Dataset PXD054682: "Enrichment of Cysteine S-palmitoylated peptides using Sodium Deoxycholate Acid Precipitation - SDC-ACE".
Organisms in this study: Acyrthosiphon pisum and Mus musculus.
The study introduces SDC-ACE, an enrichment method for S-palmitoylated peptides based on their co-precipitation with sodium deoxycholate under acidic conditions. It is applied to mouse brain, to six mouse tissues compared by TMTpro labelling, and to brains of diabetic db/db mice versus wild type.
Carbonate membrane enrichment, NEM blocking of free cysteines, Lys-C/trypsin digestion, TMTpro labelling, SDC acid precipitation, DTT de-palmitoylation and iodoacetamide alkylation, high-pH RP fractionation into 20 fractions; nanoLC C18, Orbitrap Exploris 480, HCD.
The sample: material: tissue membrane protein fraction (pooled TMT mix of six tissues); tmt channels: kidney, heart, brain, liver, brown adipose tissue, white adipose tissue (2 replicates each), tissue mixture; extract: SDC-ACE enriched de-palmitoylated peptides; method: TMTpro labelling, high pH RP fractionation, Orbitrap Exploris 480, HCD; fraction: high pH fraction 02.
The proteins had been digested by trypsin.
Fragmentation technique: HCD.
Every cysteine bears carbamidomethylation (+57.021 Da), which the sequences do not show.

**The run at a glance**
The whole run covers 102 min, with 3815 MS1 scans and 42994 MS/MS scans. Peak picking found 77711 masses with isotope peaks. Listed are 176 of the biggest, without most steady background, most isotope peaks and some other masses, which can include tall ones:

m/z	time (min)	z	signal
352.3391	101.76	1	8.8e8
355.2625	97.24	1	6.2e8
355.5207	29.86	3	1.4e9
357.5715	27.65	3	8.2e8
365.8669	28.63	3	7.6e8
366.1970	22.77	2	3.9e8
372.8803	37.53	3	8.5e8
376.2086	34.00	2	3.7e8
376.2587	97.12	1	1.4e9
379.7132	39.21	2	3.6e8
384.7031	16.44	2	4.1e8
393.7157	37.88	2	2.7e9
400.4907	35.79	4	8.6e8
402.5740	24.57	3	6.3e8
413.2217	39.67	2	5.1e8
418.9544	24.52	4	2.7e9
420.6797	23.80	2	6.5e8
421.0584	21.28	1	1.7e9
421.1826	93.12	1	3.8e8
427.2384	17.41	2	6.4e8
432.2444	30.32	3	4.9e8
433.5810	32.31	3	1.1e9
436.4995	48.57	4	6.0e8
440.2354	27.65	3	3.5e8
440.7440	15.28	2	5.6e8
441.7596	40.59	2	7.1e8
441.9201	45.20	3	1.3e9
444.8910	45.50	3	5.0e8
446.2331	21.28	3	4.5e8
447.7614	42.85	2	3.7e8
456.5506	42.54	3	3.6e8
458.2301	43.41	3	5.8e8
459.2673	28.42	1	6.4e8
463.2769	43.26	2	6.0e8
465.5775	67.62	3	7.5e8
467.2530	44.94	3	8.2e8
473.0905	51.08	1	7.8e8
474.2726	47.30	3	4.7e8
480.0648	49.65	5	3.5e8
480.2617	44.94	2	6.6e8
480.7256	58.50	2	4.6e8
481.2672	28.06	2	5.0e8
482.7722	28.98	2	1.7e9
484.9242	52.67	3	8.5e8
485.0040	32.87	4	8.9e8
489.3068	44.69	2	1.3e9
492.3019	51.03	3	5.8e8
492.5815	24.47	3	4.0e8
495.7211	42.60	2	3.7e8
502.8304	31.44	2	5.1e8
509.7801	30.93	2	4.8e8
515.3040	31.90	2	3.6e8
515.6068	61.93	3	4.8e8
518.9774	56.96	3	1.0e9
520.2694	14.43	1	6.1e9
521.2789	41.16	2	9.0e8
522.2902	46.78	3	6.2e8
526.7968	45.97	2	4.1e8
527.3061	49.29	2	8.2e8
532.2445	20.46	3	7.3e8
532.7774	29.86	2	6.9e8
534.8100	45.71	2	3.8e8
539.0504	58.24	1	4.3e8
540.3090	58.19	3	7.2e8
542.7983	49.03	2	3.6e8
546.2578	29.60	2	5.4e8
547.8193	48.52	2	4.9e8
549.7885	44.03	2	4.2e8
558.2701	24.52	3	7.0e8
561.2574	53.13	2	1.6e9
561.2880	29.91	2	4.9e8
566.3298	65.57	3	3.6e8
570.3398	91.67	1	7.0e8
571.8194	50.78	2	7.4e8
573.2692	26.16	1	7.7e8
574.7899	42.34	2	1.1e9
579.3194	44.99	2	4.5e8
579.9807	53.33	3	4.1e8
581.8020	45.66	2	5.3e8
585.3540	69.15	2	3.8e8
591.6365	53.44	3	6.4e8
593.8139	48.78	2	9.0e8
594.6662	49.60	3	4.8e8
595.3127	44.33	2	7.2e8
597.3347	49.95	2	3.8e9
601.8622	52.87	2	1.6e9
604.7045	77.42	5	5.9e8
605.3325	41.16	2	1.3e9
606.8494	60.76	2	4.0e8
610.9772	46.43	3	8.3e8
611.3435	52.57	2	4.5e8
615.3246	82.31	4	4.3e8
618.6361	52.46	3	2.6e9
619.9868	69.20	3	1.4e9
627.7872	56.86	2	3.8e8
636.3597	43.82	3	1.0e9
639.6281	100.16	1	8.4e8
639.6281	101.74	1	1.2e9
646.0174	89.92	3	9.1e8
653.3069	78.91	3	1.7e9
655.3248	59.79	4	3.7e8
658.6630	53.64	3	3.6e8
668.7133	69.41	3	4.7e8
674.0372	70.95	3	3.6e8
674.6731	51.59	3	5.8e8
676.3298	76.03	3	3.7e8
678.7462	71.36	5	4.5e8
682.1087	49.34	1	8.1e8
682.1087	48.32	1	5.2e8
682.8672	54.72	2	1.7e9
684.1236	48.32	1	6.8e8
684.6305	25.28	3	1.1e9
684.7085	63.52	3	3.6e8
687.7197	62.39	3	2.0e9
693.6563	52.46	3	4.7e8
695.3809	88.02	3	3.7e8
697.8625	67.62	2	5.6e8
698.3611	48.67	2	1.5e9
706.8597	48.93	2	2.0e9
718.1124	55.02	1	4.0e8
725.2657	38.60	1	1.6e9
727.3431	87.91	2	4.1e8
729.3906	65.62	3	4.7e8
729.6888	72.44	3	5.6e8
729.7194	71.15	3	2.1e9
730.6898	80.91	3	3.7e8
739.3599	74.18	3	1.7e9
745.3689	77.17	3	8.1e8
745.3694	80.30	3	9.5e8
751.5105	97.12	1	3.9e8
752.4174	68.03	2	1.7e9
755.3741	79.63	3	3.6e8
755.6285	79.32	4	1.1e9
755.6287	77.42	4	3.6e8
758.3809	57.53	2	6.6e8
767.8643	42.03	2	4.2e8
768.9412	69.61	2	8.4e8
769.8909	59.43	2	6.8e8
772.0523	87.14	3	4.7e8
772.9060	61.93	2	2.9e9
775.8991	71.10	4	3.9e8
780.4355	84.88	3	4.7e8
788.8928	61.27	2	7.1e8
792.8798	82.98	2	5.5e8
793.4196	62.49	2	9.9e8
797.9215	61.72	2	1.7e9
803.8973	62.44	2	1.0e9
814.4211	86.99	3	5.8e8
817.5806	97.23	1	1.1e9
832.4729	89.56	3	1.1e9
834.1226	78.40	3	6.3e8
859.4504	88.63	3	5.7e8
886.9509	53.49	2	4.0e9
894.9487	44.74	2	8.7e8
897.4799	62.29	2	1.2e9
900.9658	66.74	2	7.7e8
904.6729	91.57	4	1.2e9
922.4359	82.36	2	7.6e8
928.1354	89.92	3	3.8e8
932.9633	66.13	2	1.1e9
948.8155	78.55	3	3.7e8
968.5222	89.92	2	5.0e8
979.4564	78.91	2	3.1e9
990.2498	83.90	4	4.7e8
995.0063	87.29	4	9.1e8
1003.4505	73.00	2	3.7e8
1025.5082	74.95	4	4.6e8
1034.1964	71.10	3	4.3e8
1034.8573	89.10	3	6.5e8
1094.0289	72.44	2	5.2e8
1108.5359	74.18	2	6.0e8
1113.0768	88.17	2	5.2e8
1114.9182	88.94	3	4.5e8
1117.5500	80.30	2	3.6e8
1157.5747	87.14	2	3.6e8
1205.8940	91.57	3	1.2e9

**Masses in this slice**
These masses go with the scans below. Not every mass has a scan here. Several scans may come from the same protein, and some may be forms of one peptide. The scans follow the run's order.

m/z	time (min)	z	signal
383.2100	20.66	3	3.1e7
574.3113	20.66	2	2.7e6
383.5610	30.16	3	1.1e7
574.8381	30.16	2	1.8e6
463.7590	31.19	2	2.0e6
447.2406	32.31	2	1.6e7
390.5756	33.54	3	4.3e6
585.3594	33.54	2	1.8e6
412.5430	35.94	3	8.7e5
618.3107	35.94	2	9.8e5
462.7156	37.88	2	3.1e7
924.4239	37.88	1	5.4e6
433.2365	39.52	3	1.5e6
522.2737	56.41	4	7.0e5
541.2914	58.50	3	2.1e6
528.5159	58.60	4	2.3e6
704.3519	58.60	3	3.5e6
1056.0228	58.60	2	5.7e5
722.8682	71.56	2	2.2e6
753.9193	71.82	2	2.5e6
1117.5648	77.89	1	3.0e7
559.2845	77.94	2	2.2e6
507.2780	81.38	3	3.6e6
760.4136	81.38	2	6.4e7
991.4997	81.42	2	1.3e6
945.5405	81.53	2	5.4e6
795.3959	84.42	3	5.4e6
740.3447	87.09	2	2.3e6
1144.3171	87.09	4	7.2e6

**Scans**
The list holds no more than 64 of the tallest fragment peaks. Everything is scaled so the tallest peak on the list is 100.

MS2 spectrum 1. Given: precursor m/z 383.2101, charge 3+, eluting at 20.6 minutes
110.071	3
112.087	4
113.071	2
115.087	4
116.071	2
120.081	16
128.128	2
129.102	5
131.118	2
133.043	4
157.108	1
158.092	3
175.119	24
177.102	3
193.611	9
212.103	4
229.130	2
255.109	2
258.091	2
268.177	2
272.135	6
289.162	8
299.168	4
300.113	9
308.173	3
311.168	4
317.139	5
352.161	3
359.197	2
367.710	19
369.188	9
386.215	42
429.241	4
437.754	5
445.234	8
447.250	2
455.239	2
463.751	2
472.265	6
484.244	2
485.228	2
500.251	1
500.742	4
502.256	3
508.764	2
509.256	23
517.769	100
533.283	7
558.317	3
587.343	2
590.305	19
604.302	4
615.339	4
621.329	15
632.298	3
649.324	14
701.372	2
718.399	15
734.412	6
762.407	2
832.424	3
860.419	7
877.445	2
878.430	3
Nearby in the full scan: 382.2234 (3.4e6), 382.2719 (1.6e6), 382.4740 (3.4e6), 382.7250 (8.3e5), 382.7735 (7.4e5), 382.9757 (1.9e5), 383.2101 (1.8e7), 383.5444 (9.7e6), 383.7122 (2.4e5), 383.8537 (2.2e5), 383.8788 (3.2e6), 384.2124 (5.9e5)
Leading candidate: ICRKGFPNR
Estimated confidence: confident
Protein: Myosin-6 (Myh6, Q02566) (or a close relative)
Labelled peaks: 112.087 imm. R-NH3, 120.081 imm. F, 133.043 imm. C(cam), 157.108 y1-H2O, 158.092 y1-NH3, 175.119 y1, 193.611 y3++, 212.103 int(PN), 272.135 y2-NH3, 289.162 y2, 299.168 b5-H2O++, 308.173 b5++, 317.139 int(CR), 369.188 y3-NH3, 386.215 y3, 429.241 y7-NH3++, 437.754 y7++, 445.234 int(CRK), 502.256 int(CRKG), 509.256 y8-NH3++, 517.769 y8++, 533.283 y4, 558.317 b4, 587.343 a5, 590.305 y5, 615.339 b5, 701.372 y6-NH3, 718.399 y6, 734.412 a6, 762.407 b6

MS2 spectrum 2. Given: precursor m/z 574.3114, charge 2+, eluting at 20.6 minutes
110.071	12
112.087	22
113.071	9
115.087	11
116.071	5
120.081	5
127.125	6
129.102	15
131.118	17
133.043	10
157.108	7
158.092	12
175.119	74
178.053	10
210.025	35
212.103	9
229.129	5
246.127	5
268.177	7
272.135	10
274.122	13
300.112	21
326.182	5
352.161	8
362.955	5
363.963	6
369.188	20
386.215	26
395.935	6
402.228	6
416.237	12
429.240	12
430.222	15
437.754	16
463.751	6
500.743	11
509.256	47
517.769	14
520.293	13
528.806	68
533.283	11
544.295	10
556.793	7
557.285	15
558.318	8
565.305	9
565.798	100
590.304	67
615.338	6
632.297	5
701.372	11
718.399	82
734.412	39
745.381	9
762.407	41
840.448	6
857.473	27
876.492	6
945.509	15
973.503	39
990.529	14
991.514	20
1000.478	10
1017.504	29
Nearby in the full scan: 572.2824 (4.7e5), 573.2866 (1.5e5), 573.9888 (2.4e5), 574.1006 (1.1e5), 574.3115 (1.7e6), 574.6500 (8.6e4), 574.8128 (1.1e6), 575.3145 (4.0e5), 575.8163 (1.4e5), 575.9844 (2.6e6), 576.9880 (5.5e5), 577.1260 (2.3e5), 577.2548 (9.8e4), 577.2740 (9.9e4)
Same neutral mass as scan 1, at another charge and at about the same time. Recurring here: scan 1's b6, y1, y3, y4, y5, y6, y7++ and y8++.
Leading candidate: ICRKGFPNR
Estimated confidence: confident
Protein: Myosin-6 (Myh6, Q02566) (or a close relative)
Labelled peaks: 112.087 imm. R-NH3, 120.081 imm. F, 133.043 imm. C(cam), 157.108 y1-H2O, 158.092 y1-NH3, 175.119 y1, 212.103 int(PN), 246.127 a2, 272.135 y2-NH3, 274.122 b2, 369.188 y3-NH3, 386.215 y3, 402.228 a3, 429.240 y7-NH3++, 430.222 b3, 437.754 y7++, 509.256 y8-NH3++, 517.769 y8++, 533.283 y4, 558.318 b4, 565.305 p-H2O++, 565.798 p-NH3++, 590.304 y5, 615.338 b5, 701.372 y6-NH3, 718.399 y6, 734.412 a6, 745.381 b6-NH3, 762.407 b6, 857.473 y7-NH3, 945.509 a8, 973.503 b8, 1017.504 y8-NH3

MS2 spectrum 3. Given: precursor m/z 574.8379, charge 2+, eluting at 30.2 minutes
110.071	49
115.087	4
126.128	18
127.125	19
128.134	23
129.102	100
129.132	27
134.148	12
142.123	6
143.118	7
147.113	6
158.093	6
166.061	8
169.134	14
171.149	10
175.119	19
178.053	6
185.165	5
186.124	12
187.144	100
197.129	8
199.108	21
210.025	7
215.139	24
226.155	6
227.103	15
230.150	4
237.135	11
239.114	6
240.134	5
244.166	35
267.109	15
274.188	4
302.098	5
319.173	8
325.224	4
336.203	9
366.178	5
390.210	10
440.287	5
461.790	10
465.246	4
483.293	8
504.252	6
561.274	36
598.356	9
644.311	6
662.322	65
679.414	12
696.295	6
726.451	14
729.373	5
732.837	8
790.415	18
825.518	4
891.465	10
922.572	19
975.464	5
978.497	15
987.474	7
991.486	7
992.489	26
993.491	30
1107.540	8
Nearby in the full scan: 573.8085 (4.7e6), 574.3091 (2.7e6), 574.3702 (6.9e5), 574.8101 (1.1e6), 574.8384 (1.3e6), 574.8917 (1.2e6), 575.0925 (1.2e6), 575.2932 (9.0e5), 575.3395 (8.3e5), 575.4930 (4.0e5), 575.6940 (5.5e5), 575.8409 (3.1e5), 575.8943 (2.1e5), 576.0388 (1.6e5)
Leading candidate: PEPVKSVPAPK
Estimated confidence: probable
Protein: Histone H2B type 1-P (Hist1h2bp, Q8CGP2)
Labelled peaks: 129.102 y1-H2O, 147.113 y1, 199.108 a2, 226.155 y2-H2O, 227.103 b2, 244.166 y2, 461.790 y9++, 598.356 y6, 726.451 y7, 825.518 y8, 922.572 y9

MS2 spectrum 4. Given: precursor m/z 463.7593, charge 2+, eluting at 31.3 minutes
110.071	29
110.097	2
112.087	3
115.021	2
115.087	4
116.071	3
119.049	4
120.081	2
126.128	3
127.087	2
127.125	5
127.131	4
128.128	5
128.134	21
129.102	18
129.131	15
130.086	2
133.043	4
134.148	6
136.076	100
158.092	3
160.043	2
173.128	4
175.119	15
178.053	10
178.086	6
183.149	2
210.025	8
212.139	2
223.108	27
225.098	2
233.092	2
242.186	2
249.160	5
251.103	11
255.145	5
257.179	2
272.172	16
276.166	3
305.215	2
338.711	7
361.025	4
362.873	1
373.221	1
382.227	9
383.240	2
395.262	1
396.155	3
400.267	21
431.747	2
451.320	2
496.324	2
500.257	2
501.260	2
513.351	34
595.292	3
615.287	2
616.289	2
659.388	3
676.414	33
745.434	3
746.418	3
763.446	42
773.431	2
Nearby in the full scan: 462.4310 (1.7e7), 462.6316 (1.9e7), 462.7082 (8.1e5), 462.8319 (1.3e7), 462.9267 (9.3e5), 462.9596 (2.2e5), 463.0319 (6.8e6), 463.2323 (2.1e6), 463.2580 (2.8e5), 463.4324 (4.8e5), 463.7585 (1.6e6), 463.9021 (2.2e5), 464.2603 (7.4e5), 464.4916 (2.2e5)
Leading candidate: YSYLKPR
Estimated confidence: confident
Protein: ATP synthase F(0) complex subunit e, mitochondrial (Atp5me, Q06185)
Labelled peaks: 112.087 imm. R-NH3, 136.076 imm. Y, 158.092 y1-NH3, 175.119 y1, 223.108 a2, 233.092 b2-H2O, 242.186 int(LK), 251.103 b2, 255.145 y2-NH3, 257.179 y4++, 272.172 y2, 338.711 y5++, 373.221 y6-H2O++, 382.227 y6++, 383.240 y3-NH3, 396.155 b3-H2O, 400.267 y3, 496.324 y4-NH3, 513.351 y4, 659.388 y5-NH3, 676.414 y5, 745.434 y6-H2O, 746.418 y6-NH3, 763.446 y6

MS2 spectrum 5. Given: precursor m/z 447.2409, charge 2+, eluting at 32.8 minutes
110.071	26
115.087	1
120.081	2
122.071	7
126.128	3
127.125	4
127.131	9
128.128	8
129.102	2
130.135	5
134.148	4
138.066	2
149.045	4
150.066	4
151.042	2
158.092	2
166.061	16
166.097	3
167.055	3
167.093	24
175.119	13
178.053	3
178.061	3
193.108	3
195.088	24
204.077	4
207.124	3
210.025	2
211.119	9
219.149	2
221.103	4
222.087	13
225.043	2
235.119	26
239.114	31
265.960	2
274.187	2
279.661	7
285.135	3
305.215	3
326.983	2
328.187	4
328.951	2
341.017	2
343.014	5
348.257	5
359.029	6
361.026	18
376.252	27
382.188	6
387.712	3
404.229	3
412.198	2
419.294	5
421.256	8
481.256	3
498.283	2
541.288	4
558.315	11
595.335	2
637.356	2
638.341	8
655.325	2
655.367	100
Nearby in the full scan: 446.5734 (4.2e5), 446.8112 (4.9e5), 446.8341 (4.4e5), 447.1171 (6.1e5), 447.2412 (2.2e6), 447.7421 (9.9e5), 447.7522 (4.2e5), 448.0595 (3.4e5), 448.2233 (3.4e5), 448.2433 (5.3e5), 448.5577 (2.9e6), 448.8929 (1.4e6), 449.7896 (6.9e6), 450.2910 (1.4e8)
Leading candidate: THPHFVR
Estimated confidence: confident
Protein: Myosin-6 (Myh6, Q02566) (or a close relative)
Labelled peaks: 110.071 imm. H, 120.081 imm. F, 158.092 y1-NH3, 175.119 y1, 207.124 int(HP-CO), 211.119 a2, 221.103 b2-H2O, 235.119 int(HP), 239.114 b2, 274.187 y2, 279.661 y4++, 285.135 int(HF), 328.187 y5++, 382.188 int(PHF), 404.229 y3-NH3, 421.256 y3, 481.256 int(PHFV), 541.288 y4-NH3, 558.315 y4, 638.341 y5-NH3, 655.367 y5

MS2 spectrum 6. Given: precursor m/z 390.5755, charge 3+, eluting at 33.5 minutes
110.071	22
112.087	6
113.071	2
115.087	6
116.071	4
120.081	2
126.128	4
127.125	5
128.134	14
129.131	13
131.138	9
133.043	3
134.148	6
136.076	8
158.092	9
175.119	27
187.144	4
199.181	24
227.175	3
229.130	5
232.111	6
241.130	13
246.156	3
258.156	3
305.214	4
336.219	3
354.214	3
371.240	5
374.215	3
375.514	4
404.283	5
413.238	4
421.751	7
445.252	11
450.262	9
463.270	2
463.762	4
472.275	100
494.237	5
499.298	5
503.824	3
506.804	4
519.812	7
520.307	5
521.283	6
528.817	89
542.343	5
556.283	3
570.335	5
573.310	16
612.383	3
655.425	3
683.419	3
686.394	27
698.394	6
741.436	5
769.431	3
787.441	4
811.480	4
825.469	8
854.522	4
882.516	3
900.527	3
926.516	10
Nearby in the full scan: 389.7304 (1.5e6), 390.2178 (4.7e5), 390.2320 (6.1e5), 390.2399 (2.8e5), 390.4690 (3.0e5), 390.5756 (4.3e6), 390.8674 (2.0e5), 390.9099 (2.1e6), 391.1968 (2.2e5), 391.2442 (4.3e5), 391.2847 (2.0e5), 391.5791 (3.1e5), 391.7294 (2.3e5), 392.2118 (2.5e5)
Leading candidate: IITRIQAQAR
Estimated confidence: confident
Protein: Myosin-6 (Myh6, Q02566)
Labelled peaks: 112.087 imm. R-NH3, 158.092 y1-NH3, 175.119 y1, 199.181 a2, 227.175 b2, 229.130 y2-NH3, 246.156 y2, 258.156 int(TR), 371.240 int(ITR), 374.215 y3, 413.238 y7-NH3++, 421.751 y7++, 445.252 y4, 463.270 y8-H2O++, 463.762 y8-NH3++, 472.275 y8++, 499.298 int(TRIQ), 519.812 y9-H2O++, 520.307 y9-NH3++, 528.817 y9++, 556.283 y5-NH3, 573.310 y5, 686.394 y6, 825.469 y7-NH3, 926.516 y8-NH3

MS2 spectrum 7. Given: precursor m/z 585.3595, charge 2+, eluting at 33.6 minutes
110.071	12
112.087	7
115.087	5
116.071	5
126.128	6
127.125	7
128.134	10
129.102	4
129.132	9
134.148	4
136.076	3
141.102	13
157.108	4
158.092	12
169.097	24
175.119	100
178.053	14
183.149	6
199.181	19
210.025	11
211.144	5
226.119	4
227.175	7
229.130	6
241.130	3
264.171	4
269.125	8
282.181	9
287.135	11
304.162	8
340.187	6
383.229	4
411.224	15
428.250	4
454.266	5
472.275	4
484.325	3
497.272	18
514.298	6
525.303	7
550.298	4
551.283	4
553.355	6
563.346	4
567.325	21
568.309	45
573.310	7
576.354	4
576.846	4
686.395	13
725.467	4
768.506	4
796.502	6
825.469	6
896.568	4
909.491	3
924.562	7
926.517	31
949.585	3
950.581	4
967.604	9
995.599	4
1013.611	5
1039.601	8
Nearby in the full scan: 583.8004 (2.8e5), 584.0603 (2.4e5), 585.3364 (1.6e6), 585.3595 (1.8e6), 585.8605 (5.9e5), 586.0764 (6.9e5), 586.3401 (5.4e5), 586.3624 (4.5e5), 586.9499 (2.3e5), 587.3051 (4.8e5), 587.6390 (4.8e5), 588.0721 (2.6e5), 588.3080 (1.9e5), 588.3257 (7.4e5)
The same neutral mass as scan 6, in a different charge state and at about the same time. The peaks in common include that scan's b2, y1, y5, y6 and y8++.
Leading candidate: IITRIQAQAR
Estimated confidence: confident
Protein: Myosin-6 (Myh6, Q02566)
Labelled peaks: 112.087 imm. R-NH3, 157.108 y1-H2O, 158.092 y1-NH3, 175.119 y1, 199.181 a2, 227.175 b2, 229.130 y2-NH3, 472.275 y8++, 484.325 b4, 573.310 y5, 576.354 p-H2O++, 576.846 p-NH3++, 686.395 y6, 725.467 b6, 768.506 a7, 796.502 b7, 825.469 y7-NH3, 896.568 a8, 924.562 b8, 926.517 y8-NH3, 967.604 a9, 995.599 b9, 1039.601 y9-NH3

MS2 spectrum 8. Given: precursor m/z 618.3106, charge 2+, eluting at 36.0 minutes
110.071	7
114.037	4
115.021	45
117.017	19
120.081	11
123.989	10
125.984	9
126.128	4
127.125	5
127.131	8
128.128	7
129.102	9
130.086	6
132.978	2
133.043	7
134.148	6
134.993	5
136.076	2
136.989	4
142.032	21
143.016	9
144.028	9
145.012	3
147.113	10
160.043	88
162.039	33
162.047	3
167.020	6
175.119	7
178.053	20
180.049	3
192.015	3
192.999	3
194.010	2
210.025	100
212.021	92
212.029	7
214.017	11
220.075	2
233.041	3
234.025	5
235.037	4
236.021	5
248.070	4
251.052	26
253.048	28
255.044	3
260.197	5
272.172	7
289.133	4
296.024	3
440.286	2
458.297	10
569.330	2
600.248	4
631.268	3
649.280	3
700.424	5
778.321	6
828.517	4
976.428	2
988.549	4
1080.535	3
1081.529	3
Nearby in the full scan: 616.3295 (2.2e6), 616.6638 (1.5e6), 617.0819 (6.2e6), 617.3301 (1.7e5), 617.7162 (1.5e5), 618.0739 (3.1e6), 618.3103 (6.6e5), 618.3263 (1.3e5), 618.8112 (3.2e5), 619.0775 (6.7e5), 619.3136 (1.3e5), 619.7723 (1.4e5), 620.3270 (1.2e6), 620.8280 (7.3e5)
Leading candidate: SCCKLEPTLK
Estimated confidence: probable
Protein: D-amino-acid oxidase (Dao, P18894)
Labelled peaks: 129.102 y1-H2O, 130.086 y1-NH3, 133.043 imm. C(cam), 147.113 y1, 220.075 a2, 248.070 b2, 260.197 y2, 440.286 y4-H2O, 458.297 y4, 569.330 y5-H2O, 631.268 b5-H2O, 649.280 b5, 700.424 y6, 778.321 b6, 828.517 y7, 976.428 b8, 988.549 y8

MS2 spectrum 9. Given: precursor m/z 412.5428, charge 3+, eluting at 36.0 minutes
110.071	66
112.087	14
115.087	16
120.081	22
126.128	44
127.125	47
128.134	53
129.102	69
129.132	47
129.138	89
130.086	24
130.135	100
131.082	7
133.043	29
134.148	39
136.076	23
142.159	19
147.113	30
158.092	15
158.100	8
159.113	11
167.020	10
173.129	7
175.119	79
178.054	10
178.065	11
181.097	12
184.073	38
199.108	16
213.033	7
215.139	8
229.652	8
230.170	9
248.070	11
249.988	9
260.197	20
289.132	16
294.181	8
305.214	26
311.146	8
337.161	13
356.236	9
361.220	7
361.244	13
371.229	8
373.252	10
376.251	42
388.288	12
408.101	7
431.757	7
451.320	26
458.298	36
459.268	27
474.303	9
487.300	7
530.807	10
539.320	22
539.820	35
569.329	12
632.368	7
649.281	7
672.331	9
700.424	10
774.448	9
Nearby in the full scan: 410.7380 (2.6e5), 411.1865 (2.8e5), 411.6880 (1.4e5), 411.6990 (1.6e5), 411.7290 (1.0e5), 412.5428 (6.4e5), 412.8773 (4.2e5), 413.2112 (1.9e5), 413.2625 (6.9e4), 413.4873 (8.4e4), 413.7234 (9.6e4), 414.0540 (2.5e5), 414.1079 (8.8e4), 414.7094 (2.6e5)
Same neutral mass as scan 8, in a different charge state and at about the same time. Recurring here: scan 8's b2, b5, y1, y2, y4 and y6.
Leading candidate: SCCKLEPTLK
Estimated confidence: probable
Protein: D-amino-acid oxidase (Dao, P18894)
Labelled peaks: 129.102 y1-H2O, 130.086 y1-NH3, 133.043 imm. C(cam), 147.113 y1, 229.652 y4++, 248.070 b2, 260.197 y2, 361.244 y3, 408.101 b3, 458.298 y4, 569.329 y5-H2O, 649.281 b5, 700.424 y6

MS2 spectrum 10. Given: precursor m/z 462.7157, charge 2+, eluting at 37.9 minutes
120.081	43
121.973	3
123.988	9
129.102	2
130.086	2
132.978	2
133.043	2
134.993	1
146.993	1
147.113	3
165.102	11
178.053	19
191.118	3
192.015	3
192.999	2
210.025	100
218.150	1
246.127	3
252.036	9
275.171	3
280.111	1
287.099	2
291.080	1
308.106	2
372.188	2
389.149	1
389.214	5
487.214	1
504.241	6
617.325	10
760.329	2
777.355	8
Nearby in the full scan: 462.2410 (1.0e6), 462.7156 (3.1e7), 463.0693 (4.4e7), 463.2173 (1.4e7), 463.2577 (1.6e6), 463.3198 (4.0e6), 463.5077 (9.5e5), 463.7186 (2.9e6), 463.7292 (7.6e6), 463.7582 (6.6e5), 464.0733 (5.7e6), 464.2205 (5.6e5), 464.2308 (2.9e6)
Leading candidate: FCLDNGAK
Estimated confidence: confident
Protein: Phosphoglycerate kinase 1 (Pgk1, P09411)
Labelled peaks: 120.081 imm. F, 129.102 y1-H2O, 130.086 y1-NH3, 133.043 imm. C(cam), 147.113 y1, 218.150 y2, 275.171 y3, 280.111 a2, 287.099 int(DNG), 308.106 b2, 372.188 y4-NH3, 389.149 int(CLD), 389.214 y4, 487.214 y5-NH3, 504.241 y5, 617.325 y6, 760.329 y7-NH3, 777.355 y7

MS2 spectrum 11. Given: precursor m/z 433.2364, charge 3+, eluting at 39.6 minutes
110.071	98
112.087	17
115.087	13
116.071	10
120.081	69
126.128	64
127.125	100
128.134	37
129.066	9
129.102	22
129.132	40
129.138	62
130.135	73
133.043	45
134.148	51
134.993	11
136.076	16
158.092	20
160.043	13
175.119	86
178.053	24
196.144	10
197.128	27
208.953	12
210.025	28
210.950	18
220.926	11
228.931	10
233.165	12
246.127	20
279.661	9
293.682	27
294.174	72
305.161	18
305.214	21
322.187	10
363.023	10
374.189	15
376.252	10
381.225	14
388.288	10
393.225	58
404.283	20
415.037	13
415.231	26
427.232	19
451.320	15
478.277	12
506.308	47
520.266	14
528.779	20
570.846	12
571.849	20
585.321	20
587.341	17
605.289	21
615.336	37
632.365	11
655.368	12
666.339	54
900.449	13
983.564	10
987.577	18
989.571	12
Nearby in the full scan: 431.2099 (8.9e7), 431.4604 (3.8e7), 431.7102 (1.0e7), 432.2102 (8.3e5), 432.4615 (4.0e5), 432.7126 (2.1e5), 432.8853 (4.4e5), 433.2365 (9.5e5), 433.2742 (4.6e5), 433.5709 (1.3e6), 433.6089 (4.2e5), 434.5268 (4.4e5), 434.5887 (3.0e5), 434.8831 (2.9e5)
Leading candidate: QIRPHCLAFR
Estimated confidence: confident
Protein: Ubiquitin-protein ligase E3C (Ube3c, Q80U95)
Labelled peaks: 110.071 imm. H, 112.087 imm. R-NH3, 120.081 imm. F, 133.043 imm. C(cam), 158.092 y1-NH3, 175.119 y1, 305.161 y2-NH3, 322.187 y2, 381.225 b3-NH3, 393.225 y3, 427.232 p-H2O+++, 478.277 b4-NH3, 506.308 y4, 520.266 y8-NH3++, 528.779 y8++, 585.321 y9++, 615.336 b5-NH3, 632.365 b5, 666.339 y5, 900.449 y7

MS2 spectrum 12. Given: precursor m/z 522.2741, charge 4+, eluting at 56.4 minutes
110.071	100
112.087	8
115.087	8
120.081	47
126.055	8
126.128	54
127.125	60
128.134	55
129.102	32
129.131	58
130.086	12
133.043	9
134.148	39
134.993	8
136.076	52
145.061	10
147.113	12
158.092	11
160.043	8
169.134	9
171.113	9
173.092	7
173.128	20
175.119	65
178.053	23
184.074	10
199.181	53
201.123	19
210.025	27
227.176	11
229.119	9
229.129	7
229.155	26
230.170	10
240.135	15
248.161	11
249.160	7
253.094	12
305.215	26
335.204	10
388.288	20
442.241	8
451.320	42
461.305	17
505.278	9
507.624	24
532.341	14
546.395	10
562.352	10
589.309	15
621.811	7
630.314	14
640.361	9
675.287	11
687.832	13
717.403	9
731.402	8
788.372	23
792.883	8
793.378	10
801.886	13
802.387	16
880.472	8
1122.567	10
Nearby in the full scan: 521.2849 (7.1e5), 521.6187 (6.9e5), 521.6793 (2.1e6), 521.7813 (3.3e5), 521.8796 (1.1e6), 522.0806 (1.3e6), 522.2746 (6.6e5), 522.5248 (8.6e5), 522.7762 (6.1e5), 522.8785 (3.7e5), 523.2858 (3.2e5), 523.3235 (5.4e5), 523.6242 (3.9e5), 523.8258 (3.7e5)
Leading candidate: LLGSLDIDHNQYKFGHTK
Estimated confidence: confident
Protein: Myosin-6 (Myh6, Q02566) (or a close relative)
Labelled peaks: 110.071 imm. H, 120.081 imm. F, 129.102 y1-H2O, 130.086 y1-NH3, 136.076 imm. Y, 147.113 y1, 199.181 a2, 227.176 b2, 248.161 y2, 442.241 y4, 589.309 y5, 621.811 y10-NH3++, 630.314 y10++, 687.832 y11++, 717.403 y6, 792.883 y13-H2O++, 793.378 y13-NH3++, 801.886 y13++, 802.387 y13++ M+1, 880.472 y7, 1122.567 y9

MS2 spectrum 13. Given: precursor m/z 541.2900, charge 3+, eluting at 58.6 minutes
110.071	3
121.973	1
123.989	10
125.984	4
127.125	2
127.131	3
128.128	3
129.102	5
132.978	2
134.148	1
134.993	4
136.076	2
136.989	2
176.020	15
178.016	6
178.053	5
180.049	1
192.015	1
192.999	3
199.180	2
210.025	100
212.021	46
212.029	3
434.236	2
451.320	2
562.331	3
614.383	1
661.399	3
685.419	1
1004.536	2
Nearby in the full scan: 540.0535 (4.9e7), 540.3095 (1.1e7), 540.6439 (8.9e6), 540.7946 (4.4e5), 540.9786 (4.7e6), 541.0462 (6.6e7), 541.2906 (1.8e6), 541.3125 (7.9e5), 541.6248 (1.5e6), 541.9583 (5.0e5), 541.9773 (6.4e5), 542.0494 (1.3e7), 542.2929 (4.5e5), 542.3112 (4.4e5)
Leading candidate: GTKSLMDEVVKATSR
Estimated confidence: probable
Protein: Phosphoglycerate kinase 1 (Pgk1, P09411)
Labelled peaks: 434.236 y4, 562.331 y5, 661.399 y6, 1004.536 y9

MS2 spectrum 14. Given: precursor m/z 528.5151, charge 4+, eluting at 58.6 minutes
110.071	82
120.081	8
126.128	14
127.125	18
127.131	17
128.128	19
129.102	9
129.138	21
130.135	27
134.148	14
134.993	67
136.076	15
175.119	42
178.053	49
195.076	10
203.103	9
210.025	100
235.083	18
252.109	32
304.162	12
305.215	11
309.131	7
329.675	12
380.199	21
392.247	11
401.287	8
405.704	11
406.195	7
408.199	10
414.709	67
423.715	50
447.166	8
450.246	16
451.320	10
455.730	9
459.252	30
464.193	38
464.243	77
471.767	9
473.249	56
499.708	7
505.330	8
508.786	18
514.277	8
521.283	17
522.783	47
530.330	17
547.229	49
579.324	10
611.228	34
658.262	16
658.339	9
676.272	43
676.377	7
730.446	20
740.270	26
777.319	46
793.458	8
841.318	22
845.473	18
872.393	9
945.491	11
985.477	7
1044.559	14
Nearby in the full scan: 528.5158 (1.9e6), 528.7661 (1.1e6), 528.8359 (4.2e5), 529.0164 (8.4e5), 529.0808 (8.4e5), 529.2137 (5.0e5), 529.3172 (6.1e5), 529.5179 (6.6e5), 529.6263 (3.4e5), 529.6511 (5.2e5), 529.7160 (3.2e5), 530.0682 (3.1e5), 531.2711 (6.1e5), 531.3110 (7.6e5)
Leading candidate: NHGVLHTSVVLLTEM(+15.99)CER
Estimated confidence: confident
Protein: AP-1 complex subunit gamma-1 (Ap1g1, P22892)
Labelled peaks: 110.071 imm. H, 175.119 y1, 235.083 b2-NH3, 252.109 b2, 304.162 y2, 309.131 b3, 329.675 b6++, 380.199 b7++, 408.199 b4, 414.709 b8-H2O++, 423.715 b8++, 447.166 y3-NH3, 464.193 y3, 464.243 b9-H2O++, 473.249 b9++, 521.283 b5, 522.783 b10++, 547.229 y4-CH4SO, 579.324 b11++, 611.228 y4, 658.339 b6, 676.272 y5-CH4SO, 740.270 y5, 777.319 y6-CH4SO, 841.318 y6, 945.491 b9, 1044.559 b10

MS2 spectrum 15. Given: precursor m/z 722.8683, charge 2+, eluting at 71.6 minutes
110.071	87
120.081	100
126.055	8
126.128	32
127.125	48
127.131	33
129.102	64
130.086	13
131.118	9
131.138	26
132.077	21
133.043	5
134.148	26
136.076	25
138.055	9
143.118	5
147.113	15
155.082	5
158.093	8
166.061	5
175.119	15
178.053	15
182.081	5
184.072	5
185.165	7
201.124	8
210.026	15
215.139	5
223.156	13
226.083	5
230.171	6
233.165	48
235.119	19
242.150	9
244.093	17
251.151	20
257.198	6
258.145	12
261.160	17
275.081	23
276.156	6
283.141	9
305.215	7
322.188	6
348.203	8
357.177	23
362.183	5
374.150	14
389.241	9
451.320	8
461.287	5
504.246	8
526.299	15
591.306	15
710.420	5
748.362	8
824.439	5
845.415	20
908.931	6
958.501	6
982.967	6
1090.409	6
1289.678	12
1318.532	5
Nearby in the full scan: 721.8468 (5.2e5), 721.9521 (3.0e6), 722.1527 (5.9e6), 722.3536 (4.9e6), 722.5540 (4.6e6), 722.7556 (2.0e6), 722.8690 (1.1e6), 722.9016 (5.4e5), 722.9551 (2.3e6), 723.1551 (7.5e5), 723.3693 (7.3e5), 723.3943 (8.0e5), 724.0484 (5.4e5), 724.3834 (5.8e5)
Leading candidate: NCVILPHIGSATY
Estimated confidence: likely
Close rivals: DPERHQRHLEK, unlikely
The evidence is split between these peptides.
Protein: Glyoxylate reductase/hydroxypyruvate reductase (Grhpr, Q91Z53), if the peptide is right
Labelled peaks under the best match: 110.071 imm. H, 133.043 imm. C(cam), 136.076 imm. Y, 182.081 y1, 275.081 b2, 374.150 b3, 748.362 y7, 845.415 y8, 958.501 y9

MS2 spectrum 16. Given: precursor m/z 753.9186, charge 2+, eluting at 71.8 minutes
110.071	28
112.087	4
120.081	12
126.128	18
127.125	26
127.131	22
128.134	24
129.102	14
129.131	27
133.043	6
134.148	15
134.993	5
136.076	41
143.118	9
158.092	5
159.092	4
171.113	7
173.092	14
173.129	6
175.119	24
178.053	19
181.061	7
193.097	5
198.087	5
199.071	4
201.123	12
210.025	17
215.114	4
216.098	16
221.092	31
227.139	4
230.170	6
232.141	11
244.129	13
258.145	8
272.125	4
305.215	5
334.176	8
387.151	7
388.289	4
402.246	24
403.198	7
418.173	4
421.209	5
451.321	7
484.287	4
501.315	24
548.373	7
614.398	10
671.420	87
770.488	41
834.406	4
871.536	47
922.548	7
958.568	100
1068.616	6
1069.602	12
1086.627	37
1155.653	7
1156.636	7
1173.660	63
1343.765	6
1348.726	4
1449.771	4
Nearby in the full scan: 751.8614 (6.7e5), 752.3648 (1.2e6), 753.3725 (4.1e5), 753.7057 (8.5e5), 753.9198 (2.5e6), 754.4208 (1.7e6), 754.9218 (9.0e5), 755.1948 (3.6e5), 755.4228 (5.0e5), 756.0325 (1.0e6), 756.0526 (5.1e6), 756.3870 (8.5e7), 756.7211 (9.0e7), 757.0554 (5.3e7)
Leading candidate: YGLSQSTVGIVGLGR
Estimated confidence: confident
Protein: Glyoxylate reductase/hydroxypyruvate reductase (Grhpr, Q91Z53)
Labelled peaks: 112.087 imm. R-NH3, 136.076 imm. Y, 143.118 int(GL-CO), 158.092 y1-NH3, 171.113 int(GL), 173.129 int(LS-CO), 175.119 y1, 193.097 a2, 198.087 int(SQ-H2O), 201.123 int(LS), 215.114 y2-NH3, 216.098 int(SQ), 221.092 b2, 232.141 y2, 258.145 int(GLS), 334.176 b3, 402.246 y4, 403.198 b4-H2O, 421.209 b4, 484.287 y5-NH3, 501.315 y5, 614.398 y6, 671.420 y7, 770.488 y8, 871.536 y9, 958.568 y10, 1068.616 y11-H2O, 1069.602 y11-NH3, 1086.627 y11, 1155.653 y12-H2O, 1156.636 y12-NH3, 1173.660 y12, 1343.765 y14

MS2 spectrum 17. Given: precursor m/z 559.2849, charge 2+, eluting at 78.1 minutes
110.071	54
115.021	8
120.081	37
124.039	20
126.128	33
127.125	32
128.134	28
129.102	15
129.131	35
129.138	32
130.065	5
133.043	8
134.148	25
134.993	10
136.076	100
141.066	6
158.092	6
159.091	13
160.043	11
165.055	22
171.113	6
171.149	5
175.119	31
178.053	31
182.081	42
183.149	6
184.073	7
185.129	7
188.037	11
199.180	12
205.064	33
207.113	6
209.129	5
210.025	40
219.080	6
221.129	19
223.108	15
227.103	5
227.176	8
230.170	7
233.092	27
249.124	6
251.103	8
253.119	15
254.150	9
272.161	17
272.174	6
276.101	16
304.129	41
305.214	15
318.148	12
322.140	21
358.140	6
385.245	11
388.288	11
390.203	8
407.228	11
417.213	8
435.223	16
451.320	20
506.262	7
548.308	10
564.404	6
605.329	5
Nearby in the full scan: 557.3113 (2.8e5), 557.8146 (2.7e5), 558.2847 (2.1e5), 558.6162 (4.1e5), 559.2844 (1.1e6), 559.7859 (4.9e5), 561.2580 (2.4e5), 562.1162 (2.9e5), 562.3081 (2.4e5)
Leading candidate: YSALIIGM(+15.99)AY
Estimated confidence: confident
Protein: ATP synthase F(0) complex subunit e, mitochondrial (Atp5me, Q06185)
Labelled peaks: 136.076 imm. Y, 182.081 y1, 223.108 a2, 233.092 b2-H2O, 251.103 b2, 253.119 y2, 254.150 int(SAL-H2O), 272.161 int(SAL), 276.101 int(GM(+15.99)A), 304.129 b3-H2O, 318.148 int(IGM(+15.99)), 322.140 b3, 385.245 int(SALI), 407.228 a4, 417.213 b4-H2O, 435.223 b4, 506.262 y5-CH4SO, 548.308 b5

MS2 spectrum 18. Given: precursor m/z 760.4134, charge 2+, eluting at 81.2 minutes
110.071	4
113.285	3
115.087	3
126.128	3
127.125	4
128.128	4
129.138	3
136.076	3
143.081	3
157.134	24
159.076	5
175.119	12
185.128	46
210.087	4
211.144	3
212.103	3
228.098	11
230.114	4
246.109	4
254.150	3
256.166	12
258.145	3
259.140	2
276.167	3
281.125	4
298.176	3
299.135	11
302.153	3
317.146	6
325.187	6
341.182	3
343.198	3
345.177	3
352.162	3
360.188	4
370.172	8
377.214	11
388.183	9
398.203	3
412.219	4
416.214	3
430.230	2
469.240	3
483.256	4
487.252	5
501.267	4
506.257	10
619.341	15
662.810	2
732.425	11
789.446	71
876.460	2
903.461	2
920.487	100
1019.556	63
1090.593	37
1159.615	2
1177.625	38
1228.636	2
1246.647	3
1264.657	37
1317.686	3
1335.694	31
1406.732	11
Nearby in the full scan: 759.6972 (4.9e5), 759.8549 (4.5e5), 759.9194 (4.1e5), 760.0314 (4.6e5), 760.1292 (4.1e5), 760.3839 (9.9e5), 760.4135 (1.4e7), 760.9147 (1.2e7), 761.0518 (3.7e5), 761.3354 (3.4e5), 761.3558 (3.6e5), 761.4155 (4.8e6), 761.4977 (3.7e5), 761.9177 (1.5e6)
Leading candidate: IAASSAVMGLIETTR
Estimated confidence: confident
Protein: Enoyl-CoA hydratase domain-containing protein 2, mitochondrial (Echdc2, Q3TLP5)
Labelled peaks: 115.087 int(AA-CO), 143.081 int(AA), 157.134 a2, 159.076 int(AS), 175.119 y1, 185.128 b2, 212.103 int(AAS-H2O), 228.098 int(ASS-H2O), 230.114 int(AAS), 246.109 int(ASS), 256.166 b3, 258.145 int(SAV), 259.140 y2-NH3, 276.167 y2, 302.153 int(AVM), 317.146 int(AASS), 325.187 b4-H2O, 343.198 b4, 345.177 int(SSAV), 360.188 y3-NH3, 377.214 y3, 412.219 b5-H2O, 430.230 b5, 483.256 b6-H2O, 501.267 b6, 506.257 y4, 619.341 y5, 732.425 y6, 789.446 y7, 903.461 y8-NH3, 920.487 y8, 1019.556 y9, 1090.593 y10, 1159.615 y11-H2O, 1177.625 y11, 1246.647 y12-H2O, 1264.657 y12, 1317.686 y13-H2O, 1335.694 y13, 1406.732 y14

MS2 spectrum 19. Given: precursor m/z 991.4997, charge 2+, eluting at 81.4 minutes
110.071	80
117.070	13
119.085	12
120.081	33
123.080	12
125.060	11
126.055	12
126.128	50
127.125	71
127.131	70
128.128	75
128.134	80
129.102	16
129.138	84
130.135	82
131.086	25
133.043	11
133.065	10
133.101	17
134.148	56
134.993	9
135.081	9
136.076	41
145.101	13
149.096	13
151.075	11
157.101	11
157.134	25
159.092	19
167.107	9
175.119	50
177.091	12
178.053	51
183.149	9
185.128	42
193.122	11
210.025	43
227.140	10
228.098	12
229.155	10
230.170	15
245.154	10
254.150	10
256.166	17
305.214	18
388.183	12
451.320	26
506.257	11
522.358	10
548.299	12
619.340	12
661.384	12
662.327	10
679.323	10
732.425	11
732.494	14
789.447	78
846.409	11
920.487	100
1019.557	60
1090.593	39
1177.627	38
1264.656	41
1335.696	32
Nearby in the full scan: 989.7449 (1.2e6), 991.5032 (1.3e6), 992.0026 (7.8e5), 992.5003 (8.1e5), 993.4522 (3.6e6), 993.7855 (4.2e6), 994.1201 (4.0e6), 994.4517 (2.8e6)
Leading candidate: GLM(+15.99)SEIASSAVMGLIETTR
Estimated confidence: confident
Protein: a variant or close relative of Enoyl-CoA hydratase domain-containing protein 2, mitochondrial (Echdc2, Q3TLP5)
Labelled peaks: 175.119 y1, 254.150 b3-CH4SO, 506.257 y4, 619.340 y5, 732.425 y6, 789.447 y7, 920.487 y8, 1019.557 y9, 1090.593 y10, 1177.627 y11, 1264.656 y12, 1335.696 y13

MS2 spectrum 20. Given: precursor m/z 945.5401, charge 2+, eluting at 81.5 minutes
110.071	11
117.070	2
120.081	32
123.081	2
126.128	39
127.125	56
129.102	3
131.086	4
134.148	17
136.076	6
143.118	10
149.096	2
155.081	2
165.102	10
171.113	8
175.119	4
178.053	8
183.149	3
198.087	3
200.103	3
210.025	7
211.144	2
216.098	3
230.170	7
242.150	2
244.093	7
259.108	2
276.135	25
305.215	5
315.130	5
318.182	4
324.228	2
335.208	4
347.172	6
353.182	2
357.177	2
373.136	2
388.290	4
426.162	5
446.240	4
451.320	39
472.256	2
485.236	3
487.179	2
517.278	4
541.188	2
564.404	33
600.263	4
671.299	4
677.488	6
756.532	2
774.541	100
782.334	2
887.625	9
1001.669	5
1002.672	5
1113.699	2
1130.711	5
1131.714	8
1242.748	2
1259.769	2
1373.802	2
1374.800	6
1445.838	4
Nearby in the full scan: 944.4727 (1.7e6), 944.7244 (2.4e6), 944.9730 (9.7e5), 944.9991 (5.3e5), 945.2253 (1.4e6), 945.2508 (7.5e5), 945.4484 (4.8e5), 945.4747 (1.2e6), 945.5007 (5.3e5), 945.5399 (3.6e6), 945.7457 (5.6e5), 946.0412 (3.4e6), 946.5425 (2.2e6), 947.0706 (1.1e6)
Leading candidate: not identified

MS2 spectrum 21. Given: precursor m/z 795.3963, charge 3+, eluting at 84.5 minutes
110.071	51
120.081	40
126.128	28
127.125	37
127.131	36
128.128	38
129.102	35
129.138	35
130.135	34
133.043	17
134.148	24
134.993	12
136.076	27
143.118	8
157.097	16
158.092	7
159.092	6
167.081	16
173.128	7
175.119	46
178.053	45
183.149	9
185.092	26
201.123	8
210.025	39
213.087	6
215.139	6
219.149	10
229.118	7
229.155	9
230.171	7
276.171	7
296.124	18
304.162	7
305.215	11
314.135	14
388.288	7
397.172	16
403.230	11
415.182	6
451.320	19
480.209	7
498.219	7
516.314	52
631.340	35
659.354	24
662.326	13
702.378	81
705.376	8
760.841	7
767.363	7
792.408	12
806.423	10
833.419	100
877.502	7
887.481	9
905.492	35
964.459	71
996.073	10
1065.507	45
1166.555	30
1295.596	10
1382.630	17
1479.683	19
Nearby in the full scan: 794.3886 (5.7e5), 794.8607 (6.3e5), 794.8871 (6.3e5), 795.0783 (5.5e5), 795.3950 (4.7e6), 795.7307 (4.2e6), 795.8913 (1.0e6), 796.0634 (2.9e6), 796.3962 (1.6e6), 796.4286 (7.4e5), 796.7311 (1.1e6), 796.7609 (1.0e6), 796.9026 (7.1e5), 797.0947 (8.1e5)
Leading candidate: VFKGLCSLPSETTMMADIVER
Estimated confidence: confident
Protein: Dimethylaniline monooxygenase [N-oxide-forming] 2 (Fmo2, Q8K2I3)
Labelled peaks: 120.081 imm. F, 133.043 imm. C(cam), 157.097 int(PS-CO), 158.092 y1-NH3, 167.081 int(PS-H2O), 173.128 int(SL-CO), 175.119 y1, 185.092 int(PS), 201.123 int(SL), 219.149 a2, 229.118 int(DI), 276.171 int(FK), 296.124 int(PSE-H2O), 304.162 y2, 314.135 int(PSE), 403.230 y3, 415.182 int(PSET), 516.314 y4, 631.340 y5, 702.378 y6, 705.376 b6, 792.408 b7, 833.419 y7, 877.502 a8, 887.481 b8-H2O, 905.492 b8, 964.459 y8, 1065.507 y9, 1166.555 y10, 1295.596 y11, 1382.630 y12, 1479.683 y13

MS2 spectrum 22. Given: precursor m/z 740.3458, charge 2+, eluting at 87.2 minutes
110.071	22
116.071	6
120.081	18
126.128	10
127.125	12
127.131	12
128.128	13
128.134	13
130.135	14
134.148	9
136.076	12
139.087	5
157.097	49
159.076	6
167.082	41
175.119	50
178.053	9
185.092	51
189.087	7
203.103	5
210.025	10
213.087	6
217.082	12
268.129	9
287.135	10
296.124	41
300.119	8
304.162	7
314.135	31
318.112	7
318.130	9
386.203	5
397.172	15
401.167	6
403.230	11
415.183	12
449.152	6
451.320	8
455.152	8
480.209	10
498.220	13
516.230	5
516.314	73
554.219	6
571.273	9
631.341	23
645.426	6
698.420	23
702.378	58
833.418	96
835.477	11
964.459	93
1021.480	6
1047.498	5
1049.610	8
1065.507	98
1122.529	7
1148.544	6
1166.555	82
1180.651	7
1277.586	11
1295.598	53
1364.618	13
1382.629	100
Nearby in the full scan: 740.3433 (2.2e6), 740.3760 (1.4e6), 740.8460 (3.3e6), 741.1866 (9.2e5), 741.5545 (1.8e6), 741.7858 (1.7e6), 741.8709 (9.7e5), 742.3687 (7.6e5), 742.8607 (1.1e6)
Relative to scan 21, this peptide measures about 904.49 Da lighter. Shared peaks include that scan's y5, y6, y7, y8, y9, y10, y11 and y12.
Leading candidate: PSETTMMADIVER
Estimated confidence: confident
Protein: Dimethylaniline monooxygenase [N-oxide-forming] 2 (Fmo2, Q8K2I3)
Labelled peaks: 157.097 a2, 167.082 b2-H2O, 175.119 y1, 185.092 b2, 189.087 int(SE-CO), 203.103 int(TT), 217.082 int(SE), 287.135 y2-NH3, 296.124 b3-H2O, 300.119 int(SET-H2O), 304.162 y2, 314.135 b3, 318.112 int(MAD), 318.130 int(SET), 386.203 y3-NH3, 397.172 b4-H2O, 403.230 y3, 415.183 b4, 449.152 int(MMAD), 498.220 b5-H2O, 516.230 b5, 516.314 y4, 631.341 y5, 702.378 y6, 833.418 y7, 964.459 y8, 1047.498 y9-H2O, 1065.507 y9, 1148.544 y10-H2O, 1166.555 y10, 1277.586 y11-H2O, 1295.598 y11, 1364.618 y12-H2O, 1382.629 y12

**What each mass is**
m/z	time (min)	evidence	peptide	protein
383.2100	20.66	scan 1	ICRKGFPNR	Myh6 (or a close relative)
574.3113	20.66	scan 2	ICRKGFPNR	Myh6 (or a close relative)
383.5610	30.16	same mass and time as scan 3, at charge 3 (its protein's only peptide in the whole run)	PEPVKSVPAPK	Hist1h2bp (rests on one peptide)
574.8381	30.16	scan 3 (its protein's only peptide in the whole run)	PEPVKSVPAPK	Hist1h2bp (rests on one peptide)
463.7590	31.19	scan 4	YSYLKPR	Atp5me
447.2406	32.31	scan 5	THPHFVR	Myh6 (or a close relative)
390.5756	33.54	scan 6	IITRIQAQAR	Myh6
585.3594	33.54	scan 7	IITRIQAQAR	Myh6
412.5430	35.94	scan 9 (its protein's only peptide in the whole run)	SCCKLEPTLK	Dao (rests on one peptide)
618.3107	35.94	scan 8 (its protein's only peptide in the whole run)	SCCKLEPTLK	Dao (rests on one peptide)
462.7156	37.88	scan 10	FCLDNGAK	Pgk1
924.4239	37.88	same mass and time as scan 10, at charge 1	FCLDNGAK	Pgk1
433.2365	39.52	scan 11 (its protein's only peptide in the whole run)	QIRPHCLAFR	Ube3c (rests on one peptide)
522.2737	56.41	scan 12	LLGSLDIDHNQYKFGHTK	Myh6 (or a close relative)
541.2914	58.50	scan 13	GTKSLMDEVVKATSR	Pgk1
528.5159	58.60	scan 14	NHGVLHTSVVLLTEM(+15.99)CER	Ap1g1
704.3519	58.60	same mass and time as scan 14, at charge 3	NHGVLHTSVVLLTEM(+15.99)CER	Ap1g1
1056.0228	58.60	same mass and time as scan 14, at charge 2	NHGVLHTSVVLLTEM(+15.99)CER	Ap1g1
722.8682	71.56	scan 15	NCVILPHIGSATY (uncertain)	Grhpr, if the peptide is right
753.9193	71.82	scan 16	YGLSQSTVGIVGLGR	Grhpr
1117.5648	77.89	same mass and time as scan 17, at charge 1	YSALIIGM(+15.99)AY	Atp5me
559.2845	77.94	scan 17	YSALIIGM(+15.99)AY	Atp5me
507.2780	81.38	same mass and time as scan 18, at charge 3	IAASSAVMGLIETTR	Echdc2
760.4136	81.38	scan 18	IAASSAVMGLIETTR	Echdc2
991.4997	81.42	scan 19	GLM(+15.99)SEIASSAVMGLIETTR	a variant or close relative of Echdc2
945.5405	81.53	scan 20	not assigned	-
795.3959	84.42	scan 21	VFKGLCSLPSETTMMADIVER	Fmo2
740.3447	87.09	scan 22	PSETTMMADIVER	Fmo2
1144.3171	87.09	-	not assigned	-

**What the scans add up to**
- Scans 1, 2, 5, 6, 7 and 12: 4 peptides of Myosin-6 (Myh6, Q02566). These scans cover residues 667-673, 706-714, 747-764 and 786-795 of its 1938 residues. 3 of the peptides could also come from a close relative.
- Scans 4 and 17: 2 peptides of ATP synthase F(0) complex subunit e, mitochondrial (Atp5me, Q06185). These scans cover residues 16-25 and 30-36 of its 71 residues.
- Scans 10 and 13: 2 peptides of Phosphoglycerate kinase 1 (Pgk1, P09411). These scans cover residues 49-56 and 351-365 of its 417 residues.
- Scans 18 and 19: 2 peptides of Enoyl-CoA hydratase domain-containing protein 2, mitochondrial (Echdc2, Q3TLP5) or of its close relatives.
- Scans 21 and 22: 2 peptides of Dimethylaniline monooxygenase [N-oxide-forming] 2 (Fmo2, Q8K2I3). These scans cover residues 392-412 of its 535 residues.